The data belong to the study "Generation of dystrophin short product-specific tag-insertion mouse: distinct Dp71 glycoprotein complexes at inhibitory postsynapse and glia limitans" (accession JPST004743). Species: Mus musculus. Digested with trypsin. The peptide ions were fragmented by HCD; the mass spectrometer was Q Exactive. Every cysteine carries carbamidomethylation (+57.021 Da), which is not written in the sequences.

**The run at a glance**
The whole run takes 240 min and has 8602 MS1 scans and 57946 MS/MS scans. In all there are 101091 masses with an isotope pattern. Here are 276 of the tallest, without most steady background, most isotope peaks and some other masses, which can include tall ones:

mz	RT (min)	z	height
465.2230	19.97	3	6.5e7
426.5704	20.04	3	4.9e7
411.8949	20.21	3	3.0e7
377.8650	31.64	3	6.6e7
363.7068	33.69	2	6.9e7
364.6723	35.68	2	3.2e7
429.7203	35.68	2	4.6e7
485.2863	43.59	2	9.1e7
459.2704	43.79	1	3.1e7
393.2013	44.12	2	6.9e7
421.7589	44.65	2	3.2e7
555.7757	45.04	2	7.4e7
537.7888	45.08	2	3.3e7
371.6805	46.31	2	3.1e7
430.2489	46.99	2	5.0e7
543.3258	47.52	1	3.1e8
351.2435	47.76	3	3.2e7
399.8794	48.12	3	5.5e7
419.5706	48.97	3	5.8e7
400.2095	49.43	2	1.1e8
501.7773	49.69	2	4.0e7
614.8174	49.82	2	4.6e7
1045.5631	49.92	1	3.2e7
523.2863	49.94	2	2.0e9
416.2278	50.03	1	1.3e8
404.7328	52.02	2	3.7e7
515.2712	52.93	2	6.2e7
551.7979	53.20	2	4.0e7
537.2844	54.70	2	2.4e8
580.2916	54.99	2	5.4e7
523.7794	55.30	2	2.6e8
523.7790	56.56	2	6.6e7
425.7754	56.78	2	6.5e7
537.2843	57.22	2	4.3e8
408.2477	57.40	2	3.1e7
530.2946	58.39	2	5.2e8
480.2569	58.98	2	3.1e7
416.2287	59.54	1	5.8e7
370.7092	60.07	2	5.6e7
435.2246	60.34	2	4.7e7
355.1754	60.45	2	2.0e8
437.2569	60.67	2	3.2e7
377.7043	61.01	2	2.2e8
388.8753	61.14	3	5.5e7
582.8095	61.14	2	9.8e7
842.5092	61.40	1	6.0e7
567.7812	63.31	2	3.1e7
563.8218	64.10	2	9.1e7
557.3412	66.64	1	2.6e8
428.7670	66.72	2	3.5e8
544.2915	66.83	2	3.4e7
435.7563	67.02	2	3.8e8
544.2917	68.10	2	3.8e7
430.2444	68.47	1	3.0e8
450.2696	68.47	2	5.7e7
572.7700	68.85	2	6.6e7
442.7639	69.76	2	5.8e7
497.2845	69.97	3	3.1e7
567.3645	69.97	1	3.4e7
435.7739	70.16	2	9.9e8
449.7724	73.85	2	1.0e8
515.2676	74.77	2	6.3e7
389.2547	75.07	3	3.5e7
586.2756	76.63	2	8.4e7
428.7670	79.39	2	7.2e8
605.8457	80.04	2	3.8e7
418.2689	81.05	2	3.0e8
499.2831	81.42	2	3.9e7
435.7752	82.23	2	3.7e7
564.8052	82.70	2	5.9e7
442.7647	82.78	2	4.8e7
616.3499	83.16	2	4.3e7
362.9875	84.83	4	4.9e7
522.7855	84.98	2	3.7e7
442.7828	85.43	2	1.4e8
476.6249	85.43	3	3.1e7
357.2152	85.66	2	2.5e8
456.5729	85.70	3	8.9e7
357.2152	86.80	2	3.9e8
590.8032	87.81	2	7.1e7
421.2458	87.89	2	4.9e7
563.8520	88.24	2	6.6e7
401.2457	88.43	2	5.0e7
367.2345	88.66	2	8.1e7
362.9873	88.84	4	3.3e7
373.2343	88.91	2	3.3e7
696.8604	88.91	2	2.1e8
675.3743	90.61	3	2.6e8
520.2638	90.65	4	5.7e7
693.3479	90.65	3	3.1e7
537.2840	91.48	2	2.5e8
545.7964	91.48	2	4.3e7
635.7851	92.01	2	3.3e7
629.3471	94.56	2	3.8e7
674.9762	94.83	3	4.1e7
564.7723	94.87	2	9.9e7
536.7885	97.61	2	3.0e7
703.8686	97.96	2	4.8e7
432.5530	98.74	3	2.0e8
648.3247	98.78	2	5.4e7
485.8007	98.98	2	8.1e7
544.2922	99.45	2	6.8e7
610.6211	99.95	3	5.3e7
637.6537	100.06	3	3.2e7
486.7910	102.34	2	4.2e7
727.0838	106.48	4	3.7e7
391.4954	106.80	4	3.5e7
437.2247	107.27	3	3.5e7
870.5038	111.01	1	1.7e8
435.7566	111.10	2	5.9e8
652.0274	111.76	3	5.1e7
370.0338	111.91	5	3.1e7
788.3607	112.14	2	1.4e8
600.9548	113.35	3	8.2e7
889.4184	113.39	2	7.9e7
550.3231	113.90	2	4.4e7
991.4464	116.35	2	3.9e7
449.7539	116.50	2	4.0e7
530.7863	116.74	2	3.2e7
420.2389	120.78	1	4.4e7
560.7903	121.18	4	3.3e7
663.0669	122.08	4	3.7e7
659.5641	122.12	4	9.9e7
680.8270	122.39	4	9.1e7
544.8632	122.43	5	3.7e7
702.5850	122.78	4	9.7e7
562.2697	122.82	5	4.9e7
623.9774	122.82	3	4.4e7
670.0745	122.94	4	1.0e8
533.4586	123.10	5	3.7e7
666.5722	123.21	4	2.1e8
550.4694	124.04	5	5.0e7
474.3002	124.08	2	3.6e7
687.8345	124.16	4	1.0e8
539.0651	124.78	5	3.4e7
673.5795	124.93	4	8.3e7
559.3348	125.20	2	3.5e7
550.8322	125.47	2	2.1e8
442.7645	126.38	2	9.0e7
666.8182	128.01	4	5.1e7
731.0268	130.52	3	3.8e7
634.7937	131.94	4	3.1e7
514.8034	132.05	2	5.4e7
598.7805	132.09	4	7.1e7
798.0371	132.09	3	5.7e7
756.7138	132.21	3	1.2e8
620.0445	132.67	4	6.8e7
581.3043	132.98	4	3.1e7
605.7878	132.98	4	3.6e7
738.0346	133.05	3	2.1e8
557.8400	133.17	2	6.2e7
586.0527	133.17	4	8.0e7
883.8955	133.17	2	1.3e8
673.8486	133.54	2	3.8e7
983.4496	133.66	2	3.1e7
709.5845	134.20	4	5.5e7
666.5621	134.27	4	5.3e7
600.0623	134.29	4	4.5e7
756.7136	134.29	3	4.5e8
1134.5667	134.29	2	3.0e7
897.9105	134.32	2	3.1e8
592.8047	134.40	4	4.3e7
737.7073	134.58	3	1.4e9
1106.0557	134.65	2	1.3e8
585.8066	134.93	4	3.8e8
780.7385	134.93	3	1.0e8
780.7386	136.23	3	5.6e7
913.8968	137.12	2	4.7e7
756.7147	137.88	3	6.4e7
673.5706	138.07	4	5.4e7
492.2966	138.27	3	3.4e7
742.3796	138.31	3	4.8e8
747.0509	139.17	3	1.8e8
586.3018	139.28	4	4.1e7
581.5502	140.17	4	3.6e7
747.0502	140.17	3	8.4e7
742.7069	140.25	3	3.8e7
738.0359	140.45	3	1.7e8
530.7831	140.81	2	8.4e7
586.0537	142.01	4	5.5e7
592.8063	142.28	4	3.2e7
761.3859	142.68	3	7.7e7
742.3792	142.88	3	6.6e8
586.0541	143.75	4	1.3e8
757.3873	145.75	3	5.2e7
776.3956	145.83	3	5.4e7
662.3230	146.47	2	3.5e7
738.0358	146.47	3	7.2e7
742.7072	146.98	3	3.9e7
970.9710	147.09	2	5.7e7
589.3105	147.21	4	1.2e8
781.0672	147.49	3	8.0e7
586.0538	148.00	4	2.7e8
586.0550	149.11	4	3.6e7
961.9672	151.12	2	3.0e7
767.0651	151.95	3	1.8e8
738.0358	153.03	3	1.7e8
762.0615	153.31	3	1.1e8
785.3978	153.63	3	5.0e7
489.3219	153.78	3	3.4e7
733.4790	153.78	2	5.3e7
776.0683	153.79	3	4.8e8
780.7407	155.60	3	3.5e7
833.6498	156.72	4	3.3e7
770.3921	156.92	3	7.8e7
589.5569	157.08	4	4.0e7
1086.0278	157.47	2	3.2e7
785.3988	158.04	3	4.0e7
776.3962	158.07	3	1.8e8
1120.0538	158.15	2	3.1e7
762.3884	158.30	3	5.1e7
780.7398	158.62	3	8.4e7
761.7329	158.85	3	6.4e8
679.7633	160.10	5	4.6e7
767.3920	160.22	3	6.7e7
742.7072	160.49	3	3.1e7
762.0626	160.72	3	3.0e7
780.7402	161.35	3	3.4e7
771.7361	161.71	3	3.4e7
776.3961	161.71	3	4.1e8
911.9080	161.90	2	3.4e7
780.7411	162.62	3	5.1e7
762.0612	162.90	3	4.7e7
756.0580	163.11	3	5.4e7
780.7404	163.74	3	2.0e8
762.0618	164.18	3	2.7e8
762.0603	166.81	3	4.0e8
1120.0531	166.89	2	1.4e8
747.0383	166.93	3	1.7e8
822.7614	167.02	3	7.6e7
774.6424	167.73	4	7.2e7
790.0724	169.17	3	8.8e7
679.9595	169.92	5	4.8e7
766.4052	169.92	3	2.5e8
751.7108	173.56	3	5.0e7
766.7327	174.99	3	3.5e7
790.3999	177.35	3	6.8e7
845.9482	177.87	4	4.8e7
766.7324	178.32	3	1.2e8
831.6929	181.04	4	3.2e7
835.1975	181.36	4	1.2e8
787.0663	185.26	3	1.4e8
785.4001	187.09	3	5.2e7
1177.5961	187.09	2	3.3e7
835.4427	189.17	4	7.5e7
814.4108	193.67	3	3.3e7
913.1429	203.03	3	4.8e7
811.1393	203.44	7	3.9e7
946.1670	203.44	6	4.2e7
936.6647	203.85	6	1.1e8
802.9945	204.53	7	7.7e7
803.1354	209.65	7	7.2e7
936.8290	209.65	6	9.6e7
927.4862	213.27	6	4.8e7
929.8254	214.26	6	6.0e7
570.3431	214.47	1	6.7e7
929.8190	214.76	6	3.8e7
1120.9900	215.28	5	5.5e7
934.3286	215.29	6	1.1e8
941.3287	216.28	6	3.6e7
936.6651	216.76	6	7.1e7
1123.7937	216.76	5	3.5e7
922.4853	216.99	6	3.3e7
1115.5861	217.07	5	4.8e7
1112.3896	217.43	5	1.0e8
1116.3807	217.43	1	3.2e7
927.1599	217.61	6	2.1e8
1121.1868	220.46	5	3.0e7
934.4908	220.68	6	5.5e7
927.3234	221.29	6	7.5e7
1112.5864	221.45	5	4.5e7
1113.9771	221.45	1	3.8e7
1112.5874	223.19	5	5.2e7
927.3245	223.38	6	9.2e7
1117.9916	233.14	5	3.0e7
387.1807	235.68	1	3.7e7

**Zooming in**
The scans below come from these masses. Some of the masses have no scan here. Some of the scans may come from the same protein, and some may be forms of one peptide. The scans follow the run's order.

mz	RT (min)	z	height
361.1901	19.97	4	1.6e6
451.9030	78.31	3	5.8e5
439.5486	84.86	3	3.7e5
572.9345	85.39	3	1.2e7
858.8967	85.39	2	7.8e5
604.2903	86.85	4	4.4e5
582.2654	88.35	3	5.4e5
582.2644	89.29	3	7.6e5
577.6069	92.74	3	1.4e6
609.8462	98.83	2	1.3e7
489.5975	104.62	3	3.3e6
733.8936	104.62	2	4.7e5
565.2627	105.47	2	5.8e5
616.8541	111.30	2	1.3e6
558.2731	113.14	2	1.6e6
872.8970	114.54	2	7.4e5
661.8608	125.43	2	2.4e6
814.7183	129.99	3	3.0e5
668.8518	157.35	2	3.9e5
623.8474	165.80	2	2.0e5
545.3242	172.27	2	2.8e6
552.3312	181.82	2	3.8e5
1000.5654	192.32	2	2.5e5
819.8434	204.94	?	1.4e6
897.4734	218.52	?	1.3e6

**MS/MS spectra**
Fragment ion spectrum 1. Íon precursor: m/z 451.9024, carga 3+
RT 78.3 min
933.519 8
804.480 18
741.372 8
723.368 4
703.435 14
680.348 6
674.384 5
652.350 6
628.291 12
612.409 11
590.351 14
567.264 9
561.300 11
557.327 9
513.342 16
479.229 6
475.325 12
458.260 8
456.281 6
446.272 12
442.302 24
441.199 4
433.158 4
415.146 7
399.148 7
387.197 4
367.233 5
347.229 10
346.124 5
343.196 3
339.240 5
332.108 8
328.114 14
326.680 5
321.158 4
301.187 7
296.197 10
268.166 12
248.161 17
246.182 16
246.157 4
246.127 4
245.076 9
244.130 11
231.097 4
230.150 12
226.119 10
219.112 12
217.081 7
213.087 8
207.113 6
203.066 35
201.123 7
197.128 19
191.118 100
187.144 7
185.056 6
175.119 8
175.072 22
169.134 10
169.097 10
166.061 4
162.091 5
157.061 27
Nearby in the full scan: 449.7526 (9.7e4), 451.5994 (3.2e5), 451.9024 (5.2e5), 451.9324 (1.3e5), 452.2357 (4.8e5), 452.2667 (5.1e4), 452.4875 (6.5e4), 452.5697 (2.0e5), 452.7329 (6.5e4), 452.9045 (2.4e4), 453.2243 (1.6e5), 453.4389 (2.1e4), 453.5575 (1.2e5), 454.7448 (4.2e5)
Putative IDs:
- AFSDETLDKVTK: 99%
Labelled peaks: a2 at 191.12 | b2 at 219.11 | y2-H2O at 230.15 | y2 at 248.16 | int(DET-H2O) at 328.11 | int(SDE) at 332.11 | int(DKV) at 343.20 | int(DET) at 346.12 | y3 at 347.23 | int(SDET) at 433.16 | int(LDKV) at 456.28 | y8-H2O(2+) at 458.26 | y4 at 475.33 | y5 at 590.35 | y6 at 703.44 | y7 at 804.48 | y8 at 933.52

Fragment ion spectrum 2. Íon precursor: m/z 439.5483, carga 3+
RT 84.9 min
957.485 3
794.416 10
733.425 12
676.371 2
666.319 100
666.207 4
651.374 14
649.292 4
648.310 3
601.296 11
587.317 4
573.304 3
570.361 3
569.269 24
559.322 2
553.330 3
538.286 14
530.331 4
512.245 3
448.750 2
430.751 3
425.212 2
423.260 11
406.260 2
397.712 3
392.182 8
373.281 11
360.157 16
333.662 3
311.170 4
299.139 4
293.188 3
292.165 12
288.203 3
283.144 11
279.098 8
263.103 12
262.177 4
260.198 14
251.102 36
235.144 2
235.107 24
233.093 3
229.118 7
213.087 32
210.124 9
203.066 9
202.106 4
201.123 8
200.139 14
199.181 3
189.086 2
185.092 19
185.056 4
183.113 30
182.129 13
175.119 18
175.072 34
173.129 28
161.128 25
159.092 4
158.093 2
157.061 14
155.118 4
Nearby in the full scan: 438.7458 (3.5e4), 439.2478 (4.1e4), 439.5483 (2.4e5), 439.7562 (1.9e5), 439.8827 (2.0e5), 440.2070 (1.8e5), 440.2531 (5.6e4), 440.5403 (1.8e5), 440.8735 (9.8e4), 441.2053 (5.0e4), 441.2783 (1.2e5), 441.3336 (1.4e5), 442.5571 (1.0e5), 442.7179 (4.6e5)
Putative IDs:
- PDFYKPGSSYR: 99%
Labelled peaks: y1-NH3 at 158.09 | y1 at 175.12 | a2 at 185.09 | b2 at 213.09 | y6(2+) at 333.66 | b3 at 360.16 | y7(2+) at 397.71 | y3 at 425.21 | y4 at 512.25 | y5 at 569.27 | y6-H2O at 648.31 | y6-NH3 at 649.29 | y6 at 666.32 | y7 at 794.42 | y8 at 957.49

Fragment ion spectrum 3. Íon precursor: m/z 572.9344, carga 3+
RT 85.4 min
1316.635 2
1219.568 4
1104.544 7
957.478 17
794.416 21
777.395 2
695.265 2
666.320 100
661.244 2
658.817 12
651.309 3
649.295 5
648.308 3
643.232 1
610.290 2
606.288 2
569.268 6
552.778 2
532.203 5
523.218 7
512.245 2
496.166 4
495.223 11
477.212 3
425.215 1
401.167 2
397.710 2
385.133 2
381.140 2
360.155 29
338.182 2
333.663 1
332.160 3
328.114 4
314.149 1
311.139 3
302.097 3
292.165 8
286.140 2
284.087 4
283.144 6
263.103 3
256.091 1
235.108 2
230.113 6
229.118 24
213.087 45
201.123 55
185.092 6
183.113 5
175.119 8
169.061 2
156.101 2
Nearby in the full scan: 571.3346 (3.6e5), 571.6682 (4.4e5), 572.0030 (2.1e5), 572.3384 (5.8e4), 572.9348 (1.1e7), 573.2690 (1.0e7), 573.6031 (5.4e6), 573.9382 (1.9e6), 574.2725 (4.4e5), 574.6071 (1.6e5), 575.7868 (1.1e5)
Relative to scan 2, this peptide measures about 400.16 Da heavier. The peaks in common include that scan's y3, y4, y5, y6, y6(2+), y7, y7(2+) and y8.
Putative IDs:
- VEGDPDFYKPGSSYR: 99%
Labelled peaks: y1 at 175.12 | int(DP-CO) at 185.09 | a2 at 201.12 | int(DP) at 213.09 | b2 at 229.12 | int(DF-CO) at 235.11 | int(DF) at 263.10 | int(FY-CO) at 283.14 | int(EGD-H2O) at 284.09 | b3 at 286.14 | int(YK) at 292.17 | int(EGD) at 302.10 | int(FY) at 311.14 | int(DPD) at 328.11 | y6(2+) at 333.66 | y2 at 338.18 | int(PDF) at 360.16 | int(GDPD) at 385.13 | y7(2+) at 397.71 | b4 at 401.17 | y3 at 425.22 | y4-NH3 at 495.22 | y4 at 512.25 | int(PDFY) at 523.22 | y9(2+) at 552.78 | y5 at 569.27 | y10(2+) at 610.29 | y6-H2O at 648.31 | y6-NH3 at 649.30 | int(PDFYK) at 651.31 | y11(2+) at 658.82 | y6 at 666.32 | y7-NH3 at 777.40 | y7 at 794.42 | y8 at 957.48 | y9 at 1104.54 | y10 at 1219.57 | y11 at 1316.64

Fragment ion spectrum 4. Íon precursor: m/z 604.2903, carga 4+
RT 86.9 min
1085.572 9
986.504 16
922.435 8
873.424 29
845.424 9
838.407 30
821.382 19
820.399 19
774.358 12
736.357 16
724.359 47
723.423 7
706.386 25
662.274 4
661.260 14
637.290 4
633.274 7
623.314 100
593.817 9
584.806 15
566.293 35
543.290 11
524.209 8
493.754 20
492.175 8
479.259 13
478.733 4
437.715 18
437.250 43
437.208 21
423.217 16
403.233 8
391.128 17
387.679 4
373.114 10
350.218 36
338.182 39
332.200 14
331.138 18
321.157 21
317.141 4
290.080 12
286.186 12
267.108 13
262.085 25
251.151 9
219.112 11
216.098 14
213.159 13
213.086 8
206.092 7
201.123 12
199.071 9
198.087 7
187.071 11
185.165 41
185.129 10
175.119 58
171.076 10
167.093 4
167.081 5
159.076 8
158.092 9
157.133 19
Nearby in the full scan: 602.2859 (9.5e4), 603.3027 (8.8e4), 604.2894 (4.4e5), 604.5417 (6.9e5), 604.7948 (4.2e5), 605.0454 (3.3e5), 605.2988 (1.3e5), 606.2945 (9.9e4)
Putative IDs:
- VLHEAEGHIVTCETNTGEVYR: 99%
Labelled peaks: y1-NH3 at 158.09 | int(TG) at 159.08 | y1 at 175.12 | a2 at 185.17 | int(EG) at 187.07 | int(TN-H2O) at 198.09 | int(VT) at 201.12 | b2 at 213.16 | int(TN) at 216.10 | int(LH) at 251.15 | int(TC) at 262.09 | int(HE) at 267.11 | int(CE) at 290.08 | y2-NH3 at 321.16 | y2 at 338.18 | b3 at 350.22 | int(TCE) at 391.13 | y3 at 437.25 | b4 at 479.26 | int(TCET) at 492.18 | b9(2+) at 493.75 | b10(2+) at 543.29 | y4 at 566.29 | b11-H2O(2+) at 584.81 | b11(2+) at 593.82 | y5 at 623.31 | y6 at 724.36 | b7 at 736.36 | y7-H2O at 820.40 | y7-NH3 at 821.38 | y7 at 838.41 | a8 at 845.42 | b8 at 873.42 | b9 at 986.50 | b10 at 1085.57

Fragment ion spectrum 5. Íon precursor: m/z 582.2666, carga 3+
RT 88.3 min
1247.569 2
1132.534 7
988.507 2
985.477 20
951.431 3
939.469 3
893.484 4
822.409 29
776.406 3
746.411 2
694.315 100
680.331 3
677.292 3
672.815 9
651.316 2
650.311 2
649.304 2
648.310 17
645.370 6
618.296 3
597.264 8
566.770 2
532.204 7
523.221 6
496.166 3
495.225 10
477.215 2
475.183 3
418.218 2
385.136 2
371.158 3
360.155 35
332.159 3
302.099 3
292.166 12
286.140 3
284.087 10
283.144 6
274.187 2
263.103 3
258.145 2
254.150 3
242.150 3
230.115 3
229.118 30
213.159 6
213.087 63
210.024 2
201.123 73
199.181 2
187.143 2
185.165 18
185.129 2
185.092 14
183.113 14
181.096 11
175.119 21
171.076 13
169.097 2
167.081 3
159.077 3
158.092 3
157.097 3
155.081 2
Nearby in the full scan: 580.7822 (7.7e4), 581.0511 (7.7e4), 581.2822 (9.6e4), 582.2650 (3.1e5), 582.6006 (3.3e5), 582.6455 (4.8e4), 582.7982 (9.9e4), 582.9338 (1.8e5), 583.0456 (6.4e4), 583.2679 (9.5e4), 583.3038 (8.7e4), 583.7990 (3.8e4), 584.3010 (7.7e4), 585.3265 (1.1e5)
Putative IDs:
- VEGDPDFYKPGS(+27.99)SYR: 45%
- VEGDPDFYKPGSS(+27.99)YR: 45%
Labelled peaks, taking the likeliest candidate: int(PG) at 155.08 | y1-NH3 at 158.09 | y1 at 175.12 | int(DP-CO) at 185.09 | a2 at 201.12 | int(DP) at 213.09 | b2 at 229.12 | a3 at 258.15 | int(DF) at 263.10 | int(EGD-H2O) at 284.09 | b3 at 286.14 | int(YK) at 292.17 | int(EGD) at 302.10 | int(PDF) at 360.16 | int(GDPD) at 385.14 | int(DPDF) at 475.18 | int(PDFY) at 523.22 | y9(2+) at 566.77 | y5 at 597.26 | int(PDFYK) at 651.32 | y11(2+) at 672.82 | y6-NH3 at 677.29 | y6 at 694.32 | y7 at 822.41 | y8 at 985.48 | y9 at 1132.53 | y10 at 1247.57

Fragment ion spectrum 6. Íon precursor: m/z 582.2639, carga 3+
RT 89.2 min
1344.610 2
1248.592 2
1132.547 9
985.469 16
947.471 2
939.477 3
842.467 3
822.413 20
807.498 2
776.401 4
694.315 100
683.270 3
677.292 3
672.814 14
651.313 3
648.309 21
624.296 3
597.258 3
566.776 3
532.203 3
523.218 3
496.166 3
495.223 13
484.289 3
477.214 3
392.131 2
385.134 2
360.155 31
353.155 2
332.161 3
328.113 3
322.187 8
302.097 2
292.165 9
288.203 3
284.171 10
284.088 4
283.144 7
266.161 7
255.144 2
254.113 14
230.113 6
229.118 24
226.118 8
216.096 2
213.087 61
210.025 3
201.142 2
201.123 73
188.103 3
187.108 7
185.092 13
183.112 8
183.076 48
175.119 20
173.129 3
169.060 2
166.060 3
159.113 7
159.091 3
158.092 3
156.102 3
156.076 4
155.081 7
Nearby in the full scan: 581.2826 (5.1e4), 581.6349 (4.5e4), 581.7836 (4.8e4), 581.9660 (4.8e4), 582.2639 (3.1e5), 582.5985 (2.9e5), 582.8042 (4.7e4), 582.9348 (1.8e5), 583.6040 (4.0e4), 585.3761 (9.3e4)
Putative IDs:
- VEGDPDFYKPGS(+27.99)SYR: 45%
- VEGDPDFYKPGSS(+27.99)YR: 45%
Labelled peaks, taking the likeliest candidate: int(PG) at 155.08 | y1-NH3 at 158.09 | y1 at 175.12 | int(DP-CO) at 185.09 | a2 at 201.12 | int(DP) at 213.09 | b2 at 229.12 | int(EGD-H2O) at 284.09 | int(YK) at 292.17 | int(EGD) at 302.10 | int(DPD) at 328.11 | int(PDF) at 360.16 | int(GDPD) at 385.13 | y4-NH3 at 523.22 | y9(2+) at 566.78 | y5 at 597.26 | y10(2+) at 624.30 | int(PDFYK) at 651.31 | y11(2+) at 672.81 | y6-NH3 at 677.29 | y6 at 694.32 | y7 at 822.41 | y8 at 985.47 | y9 at 1132.55 | y11 at 1344.61

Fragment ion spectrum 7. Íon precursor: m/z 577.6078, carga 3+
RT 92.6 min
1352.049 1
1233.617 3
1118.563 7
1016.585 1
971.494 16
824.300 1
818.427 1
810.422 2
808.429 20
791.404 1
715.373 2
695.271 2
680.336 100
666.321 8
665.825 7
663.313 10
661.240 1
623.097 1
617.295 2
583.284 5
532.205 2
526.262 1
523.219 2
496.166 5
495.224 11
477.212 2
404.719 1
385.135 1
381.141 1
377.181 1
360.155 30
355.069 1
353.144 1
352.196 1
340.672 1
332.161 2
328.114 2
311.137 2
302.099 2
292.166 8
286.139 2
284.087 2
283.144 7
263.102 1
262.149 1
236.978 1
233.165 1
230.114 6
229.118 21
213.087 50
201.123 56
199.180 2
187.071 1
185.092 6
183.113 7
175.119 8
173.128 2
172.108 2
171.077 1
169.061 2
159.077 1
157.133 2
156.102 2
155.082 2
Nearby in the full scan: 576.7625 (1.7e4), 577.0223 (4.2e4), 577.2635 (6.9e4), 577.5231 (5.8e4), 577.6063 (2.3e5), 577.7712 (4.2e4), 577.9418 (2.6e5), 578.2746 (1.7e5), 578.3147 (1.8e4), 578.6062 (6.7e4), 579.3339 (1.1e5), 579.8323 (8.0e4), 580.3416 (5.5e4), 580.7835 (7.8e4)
Against scan 3, the neutral mass is about 14.02 Da heavier. Recurring here: that scan's b2 and b3. Moved by the same mass, divided by the ion's charge: scan 3's y2 to 352.20, y4 to 526.26, y5 to 583.28, y6 to 680.34, y6(2+) to 340.67.
Putative IDs:
- VEGDPDFYKPGSSYR(+14.02): 80%
- another sequence or form: 20%
Labelled peaks: int(PG) at 155.08 | int(EG-CO) at 159.08 | int(EG-H2O) at 169.06 | y1-NH3 at 172.11 | int(DP-CO) at 185.09 | int(EG) at 187.07 | a2 at 201.12 | int(DP) at 213.09 | b2 at 229.12 | int(DF) at 263.10 | y5-H2O(2+) at 283.14 | int(EGD-H2O) at 284.09 | b3 at 286.14 | int(YK) at 292.17 | int(EGD) at 302.10 | int(FY) at 311.14 | int(DPD) at 328.11 | y6-NH3(2+) at 332.16 | y6(2+) at 340.67 | y2 at 352.20 | int(PDF) at 360.16 | int(GDPD) at 385.14 | y7(2+) at 404.72 | int(PDFY) at 523.22 | y4 at 526.26 | y5 at 583.28 | y10(2+) at 617.30 | y6-NH3 at 663.31 | y11(2+) at 665.83 | y11(2+)+i at 666.32 | y6 at 680.34 | y7-NH3 at 791.40 | y7 at 808.43 | y8 at 971.49 | y9 at 1118.56

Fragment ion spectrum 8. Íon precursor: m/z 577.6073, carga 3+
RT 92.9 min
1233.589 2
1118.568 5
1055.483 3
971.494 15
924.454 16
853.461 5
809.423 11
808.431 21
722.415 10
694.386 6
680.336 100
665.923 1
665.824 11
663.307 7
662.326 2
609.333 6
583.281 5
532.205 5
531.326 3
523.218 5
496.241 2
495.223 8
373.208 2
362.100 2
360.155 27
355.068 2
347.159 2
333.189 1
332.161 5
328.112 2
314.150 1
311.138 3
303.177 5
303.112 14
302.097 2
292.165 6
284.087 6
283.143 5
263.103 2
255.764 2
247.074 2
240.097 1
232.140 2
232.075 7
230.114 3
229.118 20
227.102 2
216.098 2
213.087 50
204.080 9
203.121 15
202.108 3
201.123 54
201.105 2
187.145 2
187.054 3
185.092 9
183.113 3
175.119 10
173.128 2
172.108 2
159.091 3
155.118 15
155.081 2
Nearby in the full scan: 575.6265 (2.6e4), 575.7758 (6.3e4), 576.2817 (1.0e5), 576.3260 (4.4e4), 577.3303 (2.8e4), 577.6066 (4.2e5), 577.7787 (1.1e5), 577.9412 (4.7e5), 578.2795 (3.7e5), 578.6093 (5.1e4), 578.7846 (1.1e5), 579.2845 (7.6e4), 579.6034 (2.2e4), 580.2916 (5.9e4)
Relative to scan 3, this peptide measures about 14.02 Da heavier. The peaks in common include scan 3's b2. Moved by the same mass: scan 3's y5 to 583.28, y6 to 680.34, y7 to 808.43, y8 to 971.49, y9 to 1118.57.
Putative IDs:
- VEGDPDFYKPGSSYR(+14.02): 65%
- another sequence or form: 35%
Labelled peaks: int(PG) at 155.08 | y1-NH3 at 172.11 | int(DP-CO) at 185.09 | a2 at 201.12 | int(DP) at 213.09 | b2 at 229.12 | int(DF) at 263.10 | y5-H2O(2+) at 283.14 | int(EGD-H2O) at 284.09 | int(YK) at 292.17 | int(EGD) at 302.10 | int(FY) at 311.14 | int(DPD) at 328.11 | y6-NH3(2+) at 332.16 | int(PDF) at 360.16 | int(PDFY) at 523.22 | y5 at 583.28 | y6-H2O at 662.33 | y6-NH3 at 663.31 | y11(2+) at 665.82 | y6 at 680.34 | y7 at 808.43 | y8 at 971.49 | y9 at 1118.57 | y10 at 1233.59

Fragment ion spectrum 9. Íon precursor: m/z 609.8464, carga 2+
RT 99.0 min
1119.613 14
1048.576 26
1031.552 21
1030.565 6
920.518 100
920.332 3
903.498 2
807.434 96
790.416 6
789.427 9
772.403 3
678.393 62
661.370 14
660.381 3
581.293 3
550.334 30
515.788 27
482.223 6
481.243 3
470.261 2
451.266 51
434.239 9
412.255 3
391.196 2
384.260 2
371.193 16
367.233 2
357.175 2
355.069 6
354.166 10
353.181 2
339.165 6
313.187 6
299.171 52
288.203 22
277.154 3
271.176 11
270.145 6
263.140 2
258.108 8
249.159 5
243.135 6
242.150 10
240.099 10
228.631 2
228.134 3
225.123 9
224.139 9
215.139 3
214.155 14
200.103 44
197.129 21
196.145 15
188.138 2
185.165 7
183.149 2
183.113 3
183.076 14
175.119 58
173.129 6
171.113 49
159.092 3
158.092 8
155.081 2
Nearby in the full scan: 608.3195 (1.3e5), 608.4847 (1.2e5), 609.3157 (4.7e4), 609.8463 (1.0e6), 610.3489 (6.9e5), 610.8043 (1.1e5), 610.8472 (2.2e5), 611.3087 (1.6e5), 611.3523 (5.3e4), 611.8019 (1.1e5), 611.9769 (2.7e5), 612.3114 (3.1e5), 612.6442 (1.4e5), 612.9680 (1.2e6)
Putative IDs:
- VAQLEQVYIR: 99%
Labelled peaks: y1-NH3 at 158.09 | b2 at 171.11 | y1 at 175.12 | int(AQ) at 200.10 | int(QL-CO) at 214.16 | int(LE-CO) at 215.14 | int(LE-H2O) at 225.12 | int(QV) at 228.13 | int(EQ-H2O) at 240.10 | int(QL) at 242.15 | int(LE) at 243.14 | int(YI-CO) at 249.16 | int(EQ) at 258.11 | int(VY) at 263.14 | a3 at 271.18 | int(YI) at 277.15 | y2 at 288.20 | b3 at 299.17 | int(AQL) at 313.19 | int(EQV-H2O) at 339.17 | int(QLE-H2O) at 353.18 | int(EQV) at 357.18 | int(QLE) at 371.19 | a4 at 384.26 | int(QVY) at 391.20 | b4 at 412.26 | y3-NH3 at 434.24 | y3 at 451.27 | int(LEQV) at 470.26 | y8-H2O(2+) at 515.79 | y4 at 550.33 | y5-NH3 at 661.37 | y5 at 678.39 | y6-H2O at 789.43 | y6-NH3 at 790.42 | y6 at 807.43 | y7-NH3 at 903.50 | y7 at 920.52 | y8-H2O at 1030.57 | y8-NH3 at 1031.55 | y8 at 1048.58 | y9 at 1119.61

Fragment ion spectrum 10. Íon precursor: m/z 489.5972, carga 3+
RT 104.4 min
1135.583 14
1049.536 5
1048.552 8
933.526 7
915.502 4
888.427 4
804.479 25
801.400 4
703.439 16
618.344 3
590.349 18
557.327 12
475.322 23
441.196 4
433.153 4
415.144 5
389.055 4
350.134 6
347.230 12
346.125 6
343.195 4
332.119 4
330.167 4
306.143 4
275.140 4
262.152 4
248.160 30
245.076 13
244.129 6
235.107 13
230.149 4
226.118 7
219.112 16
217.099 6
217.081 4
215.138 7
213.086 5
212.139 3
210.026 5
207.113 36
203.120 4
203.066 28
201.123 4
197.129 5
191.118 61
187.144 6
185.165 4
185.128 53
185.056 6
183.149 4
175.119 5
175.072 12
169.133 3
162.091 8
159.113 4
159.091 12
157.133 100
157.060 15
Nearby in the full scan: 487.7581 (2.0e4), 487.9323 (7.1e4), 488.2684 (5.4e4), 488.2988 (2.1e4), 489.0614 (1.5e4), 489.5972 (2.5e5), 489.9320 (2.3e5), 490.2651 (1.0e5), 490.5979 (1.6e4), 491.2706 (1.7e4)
Compared with scan 1, this peptide measures about 113.08 Da heavier. The peaks in common include scan 1's y2, y3, y4, y5, y6, y7 and y8.
Putative IDs:
- LAFSDETLDKVTK: 99%
Labelled peaks: a2 at 157.13 | int(SD-CO) at 175.07 | int(SD-H2O) at 185.06 | b2 at 185.13 | int(TL-CO) at 187.14 | int(AF-CO) at 191.12 | int(TL-H2O) at 197.13 | int(VT) at 201.12 | int(SD) at 203.07 | int(FS-CO) at 207.11 | int(TL) at 215.14 | int(DE-CO) at 217.08 | int(FS-H2O) at 217.10 | int(AF) at 219.11 | y2-H2O at 230.15 | int(FS) at 235.11 | int(DK) at 244.13 | int(DE) at 245.08 | y2 at 248.16 | int(AFS) at 306.14 | int(TLD) at 330.17 | int(DKV) at 343.20 | int(DET) at 346.13 | y3 at 347.23 | int(FSD) at 350.13 | int(SDET) at 433.15 | y4 at 475.32 | y5 at 590.35 | y6 at 703.44 | y7 at 804.48 | y8 at 933.53 | y9 at 1048.55 | y10 at 1135.58

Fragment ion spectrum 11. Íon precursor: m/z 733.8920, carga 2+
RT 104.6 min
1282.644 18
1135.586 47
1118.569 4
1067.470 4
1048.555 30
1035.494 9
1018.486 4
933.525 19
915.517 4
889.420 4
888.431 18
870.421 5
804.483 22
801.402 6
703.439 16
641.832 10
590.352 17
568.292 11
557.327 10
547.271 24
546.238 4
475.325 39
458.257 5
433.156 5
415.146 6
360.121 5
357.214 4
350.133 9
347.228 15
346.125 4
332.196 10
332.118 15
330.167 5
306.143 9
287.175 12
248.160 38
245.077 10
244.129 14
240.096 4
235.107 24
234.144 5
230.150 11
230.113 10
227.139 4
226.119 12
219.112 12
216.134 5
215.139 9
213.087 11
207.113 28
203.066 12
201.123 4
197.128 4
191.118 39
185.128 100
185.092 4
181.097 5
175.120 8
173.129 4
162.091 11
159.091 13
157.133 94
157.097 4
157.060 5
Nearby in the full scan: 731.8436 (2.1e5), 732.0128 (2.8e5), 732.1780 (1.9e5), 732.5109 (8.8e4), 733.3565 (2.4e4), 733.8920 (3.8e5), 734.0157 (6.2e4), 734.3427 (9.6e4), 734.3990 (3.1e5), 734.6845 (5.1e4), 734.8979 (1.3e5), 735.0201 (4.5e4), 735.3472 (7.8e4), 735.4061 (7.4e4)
The same neutral mass as scan 10, at another charge and at about the same time. The peaks in common include scan 10's y3, y4, y5, y6, y7, y8, y9 and y10.
Putative IDs:
- LAFSDETLDKVTK: 99%
Labelled peaks: a2 at 157.13 | int(VT-CO) at 173.13 | b2 at 185.13 | int(AF-CO) at 191.12 | int(TL-H2O) at 197.13 | int(VT) at 201.12 | int(SD) at 203.07 | int(FS-CO) at 207.11 | int(TL) at 215.14 | int(DK-CO) at 216.13 | int(AF) at 219.11 | y2-H2O at 230.15 | int(FS) at 235.11 | int(DK) at 244.13 | int(DE) at 245.08 | y2 at 248.16 | int(AFS) at 306.14 | int(TLD) at 330.17 | b3 at 332.20 | int(DET) at 346.13 | y3 at 347.23 | int(FSD) at 350.13 | int(LDK) at 357.21 | int(SDET) at 433.16 | y8-H2O(2+) at 458.26 | y4 at 475.33 | y10(2+) at 568.29 | y5 at 590.35 | y11(2+) at 641.83 | y6 at 703.44 | y7 at 804.48 | y8-H2O at 915.52 | y8 at 933.53 | y9 at 1048.56 | y10-NH3 at 1118.57 | y10 at 1135.59 | y11 at 1282.64

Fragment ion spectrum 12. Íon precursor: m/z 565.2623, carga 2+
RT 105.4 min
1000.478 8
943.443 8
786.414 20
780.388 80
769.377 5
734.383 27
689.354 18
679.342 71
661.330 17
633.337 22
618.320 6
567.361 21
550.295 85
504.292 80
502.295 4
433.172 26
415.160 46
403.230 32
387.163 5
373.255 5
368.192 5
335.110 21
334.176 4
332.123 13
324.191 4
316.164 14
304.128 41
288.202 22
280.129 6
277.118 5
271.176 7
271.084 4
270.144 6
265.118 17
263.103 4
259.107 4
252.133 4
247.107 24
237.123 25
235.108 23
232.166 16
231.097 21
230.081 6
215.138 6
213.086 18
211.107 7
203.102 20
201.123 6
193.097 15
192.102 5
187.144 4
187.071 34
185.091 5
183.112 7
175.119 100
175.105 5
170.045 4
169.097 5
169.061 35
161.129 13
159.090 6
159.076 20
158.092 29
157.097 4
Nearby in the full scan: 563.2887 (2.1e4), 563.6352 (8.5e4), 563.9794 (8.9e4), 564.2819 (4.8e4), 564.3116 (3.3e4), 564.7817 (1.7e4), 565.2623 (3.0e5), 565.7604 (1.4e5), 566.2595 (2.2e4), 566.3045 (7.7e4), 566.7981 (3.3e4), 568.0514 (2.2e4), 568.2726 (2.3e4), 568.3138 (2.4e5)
Putative IDs:
- EGYTEFS(+27.99)LR: 90%
Labelled peaks: y1-NH3 at 158.09 | a2 at 159.08 | b2-H2O at 169.06 | y1 at 175.12 | b2 at 187.07 | int(TE-CO) at 203.10 | int(TE-H2O) at 213.09 | int(TE) at 231.10 | int(FS(+27.99)-CO) at 235.11 | int(YT-CO) at 237.12 | int(YT-H2O) at 247.11 | int(EF-H2O) at 259.11 | int(FS(+27.99)) at 263.10 | int(YT) at 265.12 | y2-NH3 at 271.18 | int(EF) at 277.12 | y2 at 288.20 | b3-H2O at 332.12 | y3 at 403.23 | b4-H2O at 433.17 | y4 at 550.30 | y5-H2O at 661.33 | y5 at 679.34 | y6 at 780.39 | y7 at 943.44 | y8 at 1000.48

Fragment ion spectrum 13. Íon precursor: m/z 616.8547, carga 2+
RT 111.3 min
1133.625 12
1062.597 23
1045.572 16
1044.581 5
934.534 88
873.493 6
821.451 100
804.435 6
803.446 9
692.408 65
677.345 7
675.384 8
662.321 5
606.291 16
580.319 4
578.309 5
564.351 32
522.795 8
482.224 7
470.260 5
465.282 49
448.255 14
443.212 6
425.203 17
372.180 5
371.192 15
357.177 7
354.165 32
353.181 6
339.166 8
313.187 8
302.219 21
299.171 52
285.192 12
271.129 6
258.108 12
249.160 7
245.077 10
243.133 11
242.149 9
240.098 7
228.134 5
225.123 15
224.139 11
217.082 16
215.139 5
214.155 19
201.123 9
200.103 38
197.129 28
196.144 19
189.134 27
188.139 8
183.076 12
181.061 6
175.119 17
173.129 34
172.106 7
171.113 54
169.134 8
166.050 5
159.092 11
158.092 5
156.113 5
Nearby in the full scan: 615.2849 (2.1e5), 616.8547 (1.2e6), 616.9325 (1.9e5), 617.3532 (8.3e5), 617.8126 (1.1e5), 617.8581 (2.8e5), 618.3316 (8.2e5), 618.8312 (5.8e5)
Relative to scan 9, the neutral mass is about 14.02 Da heavier. Shared peaks include scan 9's b2 and b3. Shifted by that mass: scan 9's y1 to 189.13, y2 to 302.22, y3 to 465.28, y4 to 564.35, y5 to 692.41.
Putative IDs:
- VAQLEQVYIR(+14.02): 75%
- another sequence or form: 25%
Labelled peaks: b2 at 171.11 | y1-NH3 at 172.11 | y1 at 189.13 | int(AQ) at 200.10 | int(QL-CO) at 214.16 | int(LE-CO) at 215.14 | int(LE-H2O) at 225.12 | int(QV) at 228.13 | int(EQ-H2O) at 240.10 | int(QL) at 242.15 | int(LE) at 243.13 | int(EQ) at 258.11 | y2-NH3 at 285.19 | b3 at 299.17 | y2 at 302.22 | int(AQL) at 313.19 | int(EQV-H2O) at 339.17 | int(QLE-H2O) at 353.18 | int(EQV) at 357.18 | int(QLE) at 371.19 | y3-NH3 at 448.26 | y3 at 465.28 | int(LEQV) at 470.26 | y8-H2O(2+) at 522.80 | y4 at 564.35 | y5-NH3 at 675.38 | y5 at 692.41 | y6-H2O at 803.45 | y6 at 821.45 | y7 at 934.53 | b9 at 1044.58 | y8-NH3 at 1045.57 | y8 at 1062.60 | y9 at 1133.63

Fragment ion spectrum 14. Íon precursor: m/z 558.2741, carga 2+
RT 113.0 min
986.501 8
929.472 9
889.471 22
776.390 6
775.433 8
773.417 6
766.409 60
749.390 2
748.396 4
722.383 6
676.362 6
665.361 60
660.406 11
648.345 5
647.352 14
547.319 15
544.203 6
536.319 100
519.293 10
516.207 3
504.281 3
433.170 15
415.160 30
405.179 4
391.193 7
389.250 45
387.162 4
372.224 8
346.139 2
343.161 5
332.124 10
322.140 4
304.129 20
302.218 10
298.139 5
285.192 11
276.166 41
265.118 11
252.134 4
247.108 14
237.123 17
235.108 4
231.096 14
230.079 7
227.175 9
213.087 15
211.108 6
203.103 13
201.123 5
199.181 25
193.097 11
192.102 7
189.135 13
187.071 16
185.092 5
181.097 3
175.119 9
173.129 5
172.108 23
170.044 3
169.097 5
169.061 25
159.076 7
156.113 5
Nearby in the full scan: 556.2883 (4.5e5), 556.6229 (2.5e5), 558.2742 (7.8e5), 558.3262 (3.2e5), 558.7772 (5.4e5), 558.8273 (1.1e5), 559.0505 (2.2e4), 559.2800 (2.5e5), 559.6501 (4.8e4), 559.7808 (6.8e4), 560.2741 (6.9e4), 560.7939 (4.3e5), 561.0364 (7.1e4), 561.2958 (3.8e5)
Against scan 12, the neutral mass is about 13.98 Da lighter. The peaks in common include that scan's b2. Moved by the same mass: that scan's y3 to 389.25, y4 to 536.32, y5 to 665.36, y6 to 766.41, y7 to 929.47.
Putative IDs:
- EGYTEFSLR(+14.02): 90%
Labelled peaks: a2 at 159.08 | b2-H2O at 169.06 | y1-NH3 at 172.11 | int(SL-CO) at 173.13 | b2 at 187.07 | y1 at 189.14 | int(SL) at 201.12 | int(TE-CO) at 203.10 | int(TE-H2O) at 213.09 | int(TE) at 231.10 | int(FS) at 235.11 | int(YT-CO) at 237.12 | int(YT-H2O) at 247.11 | int(YT) at 265.12 | y2-NH3 at 285.19 | y2 at 302.22 | a3 at 322.14 | b3-H2O at 332.12 | y3-NH3 at 372.22 | y3 at 389.25 | b4-H2O at 433.17 | y4-NH3 at 519.29 | y4 at 536.32 | y5-H2O at 647.35 | y5 at 665.36 | y6-H2O at 748.40 | y6-NH3 at 749.39 | y6 at 766.41 | y7 at 929.47 | y8 at 986.50

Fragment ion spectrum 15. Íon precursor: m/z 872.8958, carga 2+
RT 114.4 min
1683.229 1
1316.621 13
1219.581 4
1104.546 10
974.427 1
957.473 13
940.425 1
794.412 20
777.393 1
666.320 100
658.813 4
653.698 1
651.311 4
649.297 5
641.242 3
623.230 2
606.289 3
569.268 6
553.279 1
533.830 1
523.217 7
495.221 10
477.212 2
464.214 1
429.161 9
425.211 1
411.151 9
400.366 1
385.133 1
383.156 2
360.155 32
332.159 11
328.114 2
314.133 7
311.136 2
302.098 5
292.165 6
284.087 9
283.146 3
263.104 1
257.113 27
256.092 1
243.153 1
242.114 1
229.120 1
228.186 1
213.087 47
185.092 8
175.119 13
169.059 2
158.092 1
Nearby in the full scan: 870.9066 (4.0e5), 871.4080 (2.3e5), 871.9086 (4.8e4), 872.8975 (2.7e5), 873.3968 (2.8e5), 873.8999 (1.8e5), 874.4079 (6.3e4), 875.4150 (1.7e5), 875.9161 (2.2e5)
Compared with scan 3, the neutral mass is about 28.00 Da heavier. Shared peaks include scan 3's y5, y6, y7, y8, y9, y10, y11 and y11(2+). Moved by the same mass: that scan's b2 to 257.11, b3 to 314.13, b4 to 429.16.
Putative IDs:
- (+27.99)-VEGDPDFYKPGSSYR: 85%
- another sequence or form: 15%
Labelled peaks: y1-NH3 at 158.09 | y1 at 175.12 | int(DP-CO) at 185.09 | int(DP) at 213.09 | a2 at 229.12 | int(PGS) at 242.11 | b2 at 257.11 | int(DF) at 263.10 | int(FY-CO) at 283.15 | int(EGD-H2O) at 284.09 | int(YK) at 292.17 | int(EGD) at 302.10 | int(FY) at 311.14 | b3 at 314.13 | int(DPD) at 328.11 | int(PDF) at 360.16 | int(GDPD) at 385.13 | b4-H2O at 411.15 | y3 at 425.21 | b4 at 429.16 | y4-NH3 at 495.22 | int(PDFY) at 523.22 | y5 at 569.27 | b6-H2O at 623.23 | b6 at 641.24 | y6-NH3 at 649.30 | int(PDFYK) at 651.31 | y11(2+) at 658.81 | y6 at 666.32 | y7-NH3 at 777.39 | y7 at 794.41 | y8 at 957.47 | y9 at 1104.55 | y10 at 1219.58 | y11 at 1316.62

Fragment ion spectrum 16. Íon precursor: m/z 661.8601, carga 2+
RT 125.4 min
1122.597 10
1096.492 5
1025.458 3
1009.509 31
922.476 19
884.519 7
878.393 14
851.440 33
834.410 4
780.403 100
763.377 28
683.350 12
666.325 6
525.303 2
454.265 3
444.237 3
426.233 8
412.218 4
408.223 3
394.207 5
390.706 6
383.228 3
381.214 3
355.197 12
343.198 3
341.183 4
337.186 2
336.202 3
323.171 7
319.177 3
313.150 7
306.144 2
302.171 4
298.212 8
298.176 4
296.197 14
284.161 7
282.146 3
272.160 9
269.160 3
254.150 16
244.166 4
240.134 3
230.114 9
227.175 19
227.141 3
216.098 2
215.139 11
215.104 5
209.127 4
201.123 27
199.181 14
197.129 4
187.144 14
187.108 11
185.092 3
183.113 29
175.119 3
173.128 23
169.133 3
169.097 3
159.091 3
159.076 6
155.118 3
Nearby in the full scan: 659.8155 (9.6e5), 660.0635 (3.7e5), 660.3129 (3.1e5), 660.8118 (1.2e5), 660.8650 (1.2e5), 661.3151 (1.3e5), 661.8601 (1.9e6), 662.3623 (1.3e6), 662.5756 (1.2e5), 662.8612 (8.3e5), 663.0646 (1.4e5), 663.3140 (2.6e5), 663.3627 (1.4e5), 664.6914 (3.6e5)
Putative IDs:
- VTLSAAPPSYFR(+14.02): 70%
- another sequence or form: 30%
Labelled peaks: int(SA) at 159.08 | int(AP) at 169.10 | a2 at 173.13 | b2-H2O at 183.11 | int(PS) at 185.09 | int(TL-CO) at 187.14 | int(TL-H2O) at 197.13 | b2 at 201.12 | int(TL) at 215.14 | int(SAA) at 230.11 | int(AAP) at 240.13 | int(LSA-H2O) at 254.15 | int(LSA) at 272.16 | int(PPS) at 282.15 | int(TLS-H2O) at 284.16 | b3-H2O at 296.20 | int(TLS) at 302.17 | y2-NH3 at 319.18 | y2 at 336.20 | int(AAPP) at 337.19 | int(LSAA) at 343.20 | b4-H2O at 383.23 | y6(2+) at 390.71 | b5-H2O at 454.27 | b6-H2O at 525.30 | y5-NH3 at 666.33 | y5 at 683.35 | y6-NH3 at 763.38 | y6 at 780.40 | y7-NH3 at 834.41 | y7 at 851.44 | y8 at 922.48 | y9 at 1009.51 | y10 at 1122.60

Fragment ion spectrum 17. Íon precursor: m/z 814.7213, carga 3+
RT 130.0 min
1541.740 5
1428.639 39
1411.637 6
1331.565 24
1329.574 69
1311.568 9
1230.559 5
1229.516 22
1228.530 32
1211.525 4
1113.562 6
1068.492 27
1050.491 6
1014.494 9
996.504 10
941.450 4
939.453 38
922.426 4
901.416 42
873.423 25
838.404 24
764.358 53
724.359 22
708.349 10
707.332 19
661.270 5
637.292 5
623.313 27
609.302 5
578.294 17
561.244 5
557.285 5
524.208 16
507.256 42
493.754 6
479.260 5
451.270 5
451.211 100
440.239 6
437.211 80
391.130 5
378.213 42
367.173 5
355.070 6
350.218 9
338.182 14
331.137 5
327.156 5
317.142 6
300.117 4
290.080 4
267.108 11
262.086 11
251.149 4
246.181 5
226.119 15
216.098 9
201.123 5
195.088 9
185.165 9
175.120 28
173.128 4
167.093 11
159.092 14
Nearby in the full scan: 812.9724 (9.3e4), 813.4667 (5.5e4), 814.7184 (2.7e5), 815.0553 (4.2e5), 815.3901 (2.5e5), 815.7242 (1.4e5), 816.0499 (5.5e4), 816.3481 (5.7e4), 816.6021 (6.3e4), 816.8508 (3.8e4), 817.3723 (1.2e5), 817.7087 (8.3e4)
Against scan 4, this peptide measures about 28.01 Da heavier. Shared peaks include that scan's y1, y2, y5, y6 and y7. Shifted by that mass: that scan's b4 to 507.26, b7 to 764.36, b8 to 901.42, b9 to 1014.49, b10 to 1113.56.
Putative IDs:
- (+27.99)-VLHEAEGHIVTCETNTGEVYR: 90%
Labelled peaks: int(GH-CO) at 167.09 | int(VT-CO) at 173.13 | y1 at 175.12 | int(GH) at 195.09 | int(VT) at 201.12 | int(TN) at 216.10 | int(LH) at 251.15 | int(TC) at 262.09 | int(HE) at 267.11 | int(CE) at 290.08 | y2 at 338.18 | a3 at 350.22 | b3 at 378.21 | int(TCE) at 391.13 | int(EGHI) at 437.21 | b8(2+) at 451.21 | a4 at 479.26 | b4 at 507.26 | b10(2+) at 557.29 | b5 at 578.29 | y5 at 623.31 | b6 at 707.33 | y6 at 724.36 | b7 at 764.36 | y7 at 838.40 | a8 at 873.42 | b8 at 901.42 | y8-NH3 at 922.43 | y8 at 939.45 | b9 at 1014.49 | y9-H2O at 1050.49 | y9 at 1068.49 | b10 at 1113.56 | y10 at 1228.53 | y11-H2O at 1311.57 | y11 at 1329.57 | y12 at 1428.64 | y13 at 1541.74

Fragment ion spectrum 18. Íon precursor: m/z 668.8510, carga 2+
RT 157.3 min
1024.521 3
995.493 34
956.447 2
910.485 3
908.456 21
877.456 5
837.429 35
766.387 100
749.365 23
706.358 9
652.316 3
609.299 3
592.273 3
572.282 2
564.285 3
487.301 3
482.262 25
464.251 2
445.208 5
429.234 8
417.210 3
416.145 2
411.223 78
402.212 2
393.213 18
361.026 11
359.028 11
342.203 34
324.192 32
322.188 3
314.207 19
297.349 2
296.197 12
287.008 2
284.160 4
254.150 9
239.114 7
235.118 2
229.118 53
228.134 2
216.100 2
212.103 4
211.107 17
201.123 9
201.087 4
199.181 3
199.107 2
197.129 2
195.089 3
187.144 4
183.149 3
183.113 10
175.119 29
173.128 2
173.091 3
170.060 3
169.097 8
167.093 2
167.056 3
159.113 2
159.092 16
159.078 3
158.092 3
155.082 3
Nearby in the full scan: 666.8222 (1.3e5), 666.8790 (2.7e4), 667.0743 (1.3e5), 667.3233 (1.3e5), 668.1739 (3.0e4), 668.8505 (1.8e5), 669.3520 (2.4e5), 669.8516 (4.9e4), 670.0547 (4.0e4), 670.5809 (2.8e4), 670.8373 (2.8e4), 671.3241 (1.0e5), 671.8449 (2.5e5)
Putative IDs:
- (+27.99)-VTLSAAPPSYFR: 90%
Labelled peaks: y1-NH3 at 158.09 | int(AP) at 169.10 | y1 at 175.12 | a2 at 201.12 | b2-H2O at 211.11 | b2 at 229.12 | a3 at 314.21 | y2 at 322.19 | b3-H2O at 324.19 | b3 at 342.20 | b4-H2O at 411.22 | b4 at 429.23 | int(PPSY) at 445.21 | b5-H2O at 482.26 | y4 at 572.28 | int(PPSYF) at 592.27 | y5-NH3 at 652.32 | y6-NH3 at 749.37 | y6 at 766.39 | y7 at 837.43 | y8 at 908.46 | y9 at 995.49

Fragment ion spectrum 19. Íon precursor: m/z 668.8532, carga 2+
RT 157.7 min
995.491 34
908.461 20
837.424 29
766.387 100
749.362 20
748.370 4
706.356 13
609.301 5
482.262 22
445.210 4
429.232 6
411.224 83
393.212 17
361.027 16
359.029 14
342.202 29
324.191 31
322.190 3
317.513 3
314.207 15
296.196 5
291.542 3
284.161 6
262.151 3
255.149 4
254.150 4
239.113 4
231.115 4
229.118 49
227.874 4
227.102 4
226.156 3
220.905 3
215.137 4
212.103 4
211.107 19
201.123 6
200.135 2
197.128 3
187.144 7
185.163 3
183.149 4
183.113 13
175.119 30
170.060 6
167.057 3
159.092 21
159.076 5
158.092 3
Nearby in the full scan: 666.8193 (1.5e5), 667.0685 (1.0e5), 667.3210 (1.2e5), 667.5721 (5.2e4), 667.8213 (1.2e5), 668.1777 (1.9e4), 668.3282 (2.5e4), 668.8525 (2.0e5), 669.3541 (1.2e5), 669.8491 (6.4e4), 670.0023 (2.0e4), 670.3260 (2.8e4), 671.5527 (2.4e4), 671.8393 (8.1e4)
The same precursor as scan 18 and at about the same time. The peaks in common include that scan's b3, b4, y1, y2, y6, y7, y8 and y9.
Putative IDs:
- (+27.99)-VTLSAAPPSYFR: 90%
Labelled peaks: y1-NH3 at 158.09 | int(SA) at 159.08 | y1 at 175.12 | int(TL-CO) at 187.14 | int(TL-H2O) at 197.13 | a2 at 201.12 | b2-H2O at 211.11 | int(TL) at 215.14 | b2 at 229.12 | a3 at 314.21 | y2 at 322.19 | b3-H2O at 324.19 | b3 at 342.20 | b4-H2O at 411.22 | b4 at 429.23 | int(PPSY) at 445.21 | b5-H2O at 482.26 | y6-H2O at 748.37 | y6-NH3 at 749.36 | y6 at 766.39 | y7 at 837.42 | y8 at 908.46 | y9 at 995.49

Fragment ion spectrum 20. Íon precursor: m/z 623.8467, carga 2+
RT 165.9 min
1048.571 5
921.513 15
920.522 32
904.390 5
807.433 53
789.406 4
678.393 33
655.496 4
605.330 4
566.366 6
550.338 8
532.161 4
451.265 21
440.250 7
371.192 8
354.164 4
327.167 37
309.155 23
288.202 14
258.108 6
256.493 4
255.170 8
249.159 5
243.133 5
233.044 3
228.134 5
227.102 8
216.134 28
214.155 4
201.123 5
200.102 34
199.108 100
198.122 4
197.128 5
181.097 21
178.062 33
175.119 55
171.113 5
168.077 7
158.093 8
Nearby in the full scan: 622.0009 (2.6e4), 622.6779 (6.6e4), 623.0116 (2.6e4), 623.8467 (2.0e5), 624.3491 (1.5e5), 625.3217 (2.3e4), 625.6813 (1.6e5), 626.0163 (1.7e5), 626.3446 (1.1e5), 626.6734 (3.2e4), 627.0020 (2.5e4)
Against scan 9, the neutral mass is about 28.00 Da heavier. Shared peaks include that scan's y1, y2, y3, y4, y5, y6, y7 and y8. Moved by the same mass: scan 9's b2 to 199.11, b3 to 327.17, b4 to 440.25.
Putative IDs:
- (+27.99)-VAQLEQVYIR: 85%
- another sequence or form: 15%
Labelled peaks: y1-NH3 at 158.09 | a2 at 171.11 | y1 at 175.12 | b2-H2O at 181.10 | b2 at 199.11 | int(AQ) at 200.10 | int(QV) at 228.13 | int(LE) at 243.13 | int(EQ) at 258.11 | y2 at 288.20 | b3-H2O at 309.16 | b3 at 327.17 | int(QLE) at 371.19 | b4 at 440.25 | y3 at 451.27 | y4 at 550.34 | y5 at 678.39 | y6 at 807.43 | y7 at 920.52 | y8 at 1048.57

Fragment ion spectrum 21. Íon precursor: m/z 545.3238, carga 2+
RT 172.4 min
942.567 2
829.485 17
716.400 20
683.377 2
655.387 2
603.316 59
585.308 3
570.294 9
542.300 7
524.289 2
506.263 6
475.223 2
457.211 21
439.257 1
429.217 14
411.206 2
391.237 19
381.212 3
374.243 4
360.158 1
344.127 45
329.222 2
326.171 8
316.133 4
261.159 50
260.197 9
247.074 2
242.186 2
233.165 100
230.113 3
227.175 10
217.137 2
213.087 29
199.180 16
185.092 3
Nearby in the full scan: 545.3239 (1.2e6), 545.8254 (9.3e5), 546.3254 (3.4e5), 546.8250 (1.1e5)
Putative IDs:
- FLILPDMLK: 99%
Labelled peaks: int(PD-CO) at 185.09 | int(LI-CO) at 199.18 | int(PD) at 213.09 | int(LI) at 227.18 | a2 at 233.17 | y2-H2O at 242.19 | int(DM) at 247.07 | y2 at 260.20 | b2 at 261.16 | int(LPD) at 326.17 | int(PDM) at 344.13 | int(DML) at 360.16 | b3 at 374.24 | y3 at 391.24 | int(ILPD) at 439.26 | int(LPDM) at 457.21 | y4 at 506.26 | y5-H2O at 585.31 | y5 at 603.32 | y6 at 716.40 | y7 at 829.49 | y8 at 942.57

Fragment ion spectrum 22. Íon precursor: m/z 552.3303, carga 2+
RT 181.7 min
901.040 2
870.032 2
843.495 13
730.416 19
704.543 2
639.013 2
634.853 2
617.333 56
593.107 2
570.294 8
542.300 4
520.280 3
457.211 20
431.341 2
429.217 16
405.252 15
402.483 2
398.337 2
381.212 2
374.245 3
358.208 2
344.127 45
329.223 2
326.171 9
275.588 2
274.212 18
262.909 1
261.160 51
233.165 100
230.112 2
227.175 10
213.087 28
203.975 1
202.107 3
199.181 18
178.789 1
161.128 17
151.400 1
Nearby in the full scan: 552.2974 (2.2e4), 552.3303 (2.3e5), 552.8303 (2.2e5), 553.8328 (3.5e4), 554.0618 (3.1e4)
Putative IDs: unknown

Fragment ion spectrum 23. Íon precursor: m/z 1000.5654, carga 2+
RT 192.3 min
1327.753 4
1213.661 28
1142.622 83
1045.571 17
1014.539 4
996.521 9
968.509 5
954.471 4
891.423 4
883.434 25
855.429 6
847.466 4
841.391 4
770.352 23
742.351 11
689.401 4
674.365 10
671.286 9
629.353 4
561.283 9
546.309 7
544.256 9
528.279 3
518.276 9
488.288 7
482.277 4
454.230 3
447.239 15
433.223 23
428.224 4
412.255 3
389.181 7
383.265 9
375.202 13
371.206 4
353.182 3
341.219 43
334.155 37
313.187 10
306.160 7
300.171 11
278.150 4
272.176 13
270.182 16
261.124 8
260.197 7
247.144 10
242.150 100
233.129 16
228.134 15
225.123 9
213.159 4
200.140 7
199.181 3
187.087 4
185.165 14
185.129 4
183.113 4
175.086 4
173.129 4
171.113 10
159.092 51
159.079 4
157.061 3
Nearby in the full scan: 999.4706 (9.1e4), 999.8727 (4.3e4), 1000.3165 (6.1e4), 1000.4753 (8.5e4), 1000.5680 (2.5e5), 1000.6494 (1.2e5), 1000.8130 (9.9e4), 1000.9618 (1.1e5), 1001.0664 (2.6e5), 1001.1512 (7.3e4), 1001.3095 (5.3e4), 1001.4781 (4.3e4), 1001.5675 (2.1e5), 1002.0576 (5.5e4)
Putative IDs:
- IQVFWIAPPTGTGCVILK: 90%
Labelled peaks: imm. W at 159.09 | int(IA) at 185.13 | int(VI-CO) at 185.17 | int(QV-CO) at 200.14 | int(VI) at 213.16 | b2-NH3 at 225.12 | int(QV) at 228.13 | b2 at 242.15 | int(VF) at 247.14 | y2 at 260.20 | int(WI-CO) at 272.18 | int(WI) at 300.17 | int(FW-CO) at 306.16 | int(FW) at 334.16 | b3 at 341.22 | int(PPTG) at 353.18 | int(WIA) at 371.21 | int(QVF) at 375.20 | int(VFW) at 433.22 | int(FWI) at 447.24 | int(PPTGT) at 454.23 | b4 at 488.29 | int(FWIA) at 518.28 | int(VFWI) at 546.31 | int(QVFW) at 561.28 | b5 at 674.37 | y6 at 689.40 | y8 at 847.47 | y10 at 1045.57 | y11 at 1142.62 | y12 at 1213.66

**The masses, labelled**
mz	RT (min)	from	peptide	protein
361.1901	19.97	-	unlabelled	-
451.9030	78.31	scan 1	AFSDETLDKVTK	Spon1
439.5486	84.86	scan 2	PDFYKPGSSYR	Spon1
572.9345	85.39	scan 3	VEGDPDFYKPGSSYR	Spon1
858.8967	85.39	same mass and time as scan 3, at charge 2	VEGDPDFYKPGSSYR	Spon1
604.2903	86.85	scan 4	VLHEAEGHIVTCETNTGEVYR	Snrpd3
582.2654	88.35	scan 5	VEGDPDFYKPGS(+27.99)SYR (site uncertain)	Spon1
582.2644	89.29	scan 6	VEGDPDFYKPGS(+27.99)SYR (site uncertain)	Spon1
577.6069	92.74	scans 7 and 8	VEGDPDFYKPGSSYR(+14.02) (uncertain)	Spon1, if the peptide is right
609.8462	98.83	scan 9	VAQLEQVYIR	Snrpd3
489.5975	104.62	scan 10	LAFSDETLDKVTK	Spon1
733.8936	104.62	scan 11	LAFSDETLDKVTK	Spon1
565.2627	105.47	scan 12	EGYTEFS(+27.99)LR	Spon1
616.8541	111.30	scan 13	VAQLEQVYIR(+14.02) (uncertain)	Snrpd3, if the peptide is right
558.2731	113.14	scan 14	EGYTEFSLR(+14.02)	Spon1
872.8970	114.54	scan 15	(+27.99)-VEGDPDFYKPGSSYR	Spon1
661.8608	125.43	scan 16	VTLSAAPPSYFR(+14.02) (uncertain)	Spon1, if the peptide is right
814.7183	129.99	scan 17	(+27.99)-VLHEAEGHIVTCETNTGEVYR	Snrpd3
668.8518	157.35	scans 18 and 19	(+27.99)-VTLSAAPPSYFR	Spon1
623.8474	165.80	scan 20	(+27.99)-VAQLEQVYIR	Snrpd3
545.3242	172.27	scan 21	FLILPDMLK	Snrpd3
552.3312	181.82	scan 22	unlabelled	-
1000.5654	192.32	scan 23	IQVFWIAPPTGTGCVILK	Spon1
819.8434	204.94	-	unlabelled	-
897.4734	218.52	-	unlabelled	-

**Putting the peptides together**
- Scans 1, 2, 3, 5, 6, 10, 11, 12, 14, 15, 18, 19 and 23: 7 peptides of Spondin-1 (Spon1, Q8VCC9). These scans cover residues 27-39, 56-91 and 143-160 of its 807 residues. Scans 7, 8 and 16 may belong here too.
- Scans 4, 9, 17, 20 and 21: 3 peptides of Small nuclear ribonucleoprotein Sm D3 (Snrpd3, P62320). These scans cover residues 9-29, 55-64 and 70-78 of its 126 residues. Scan 13 may belong here too.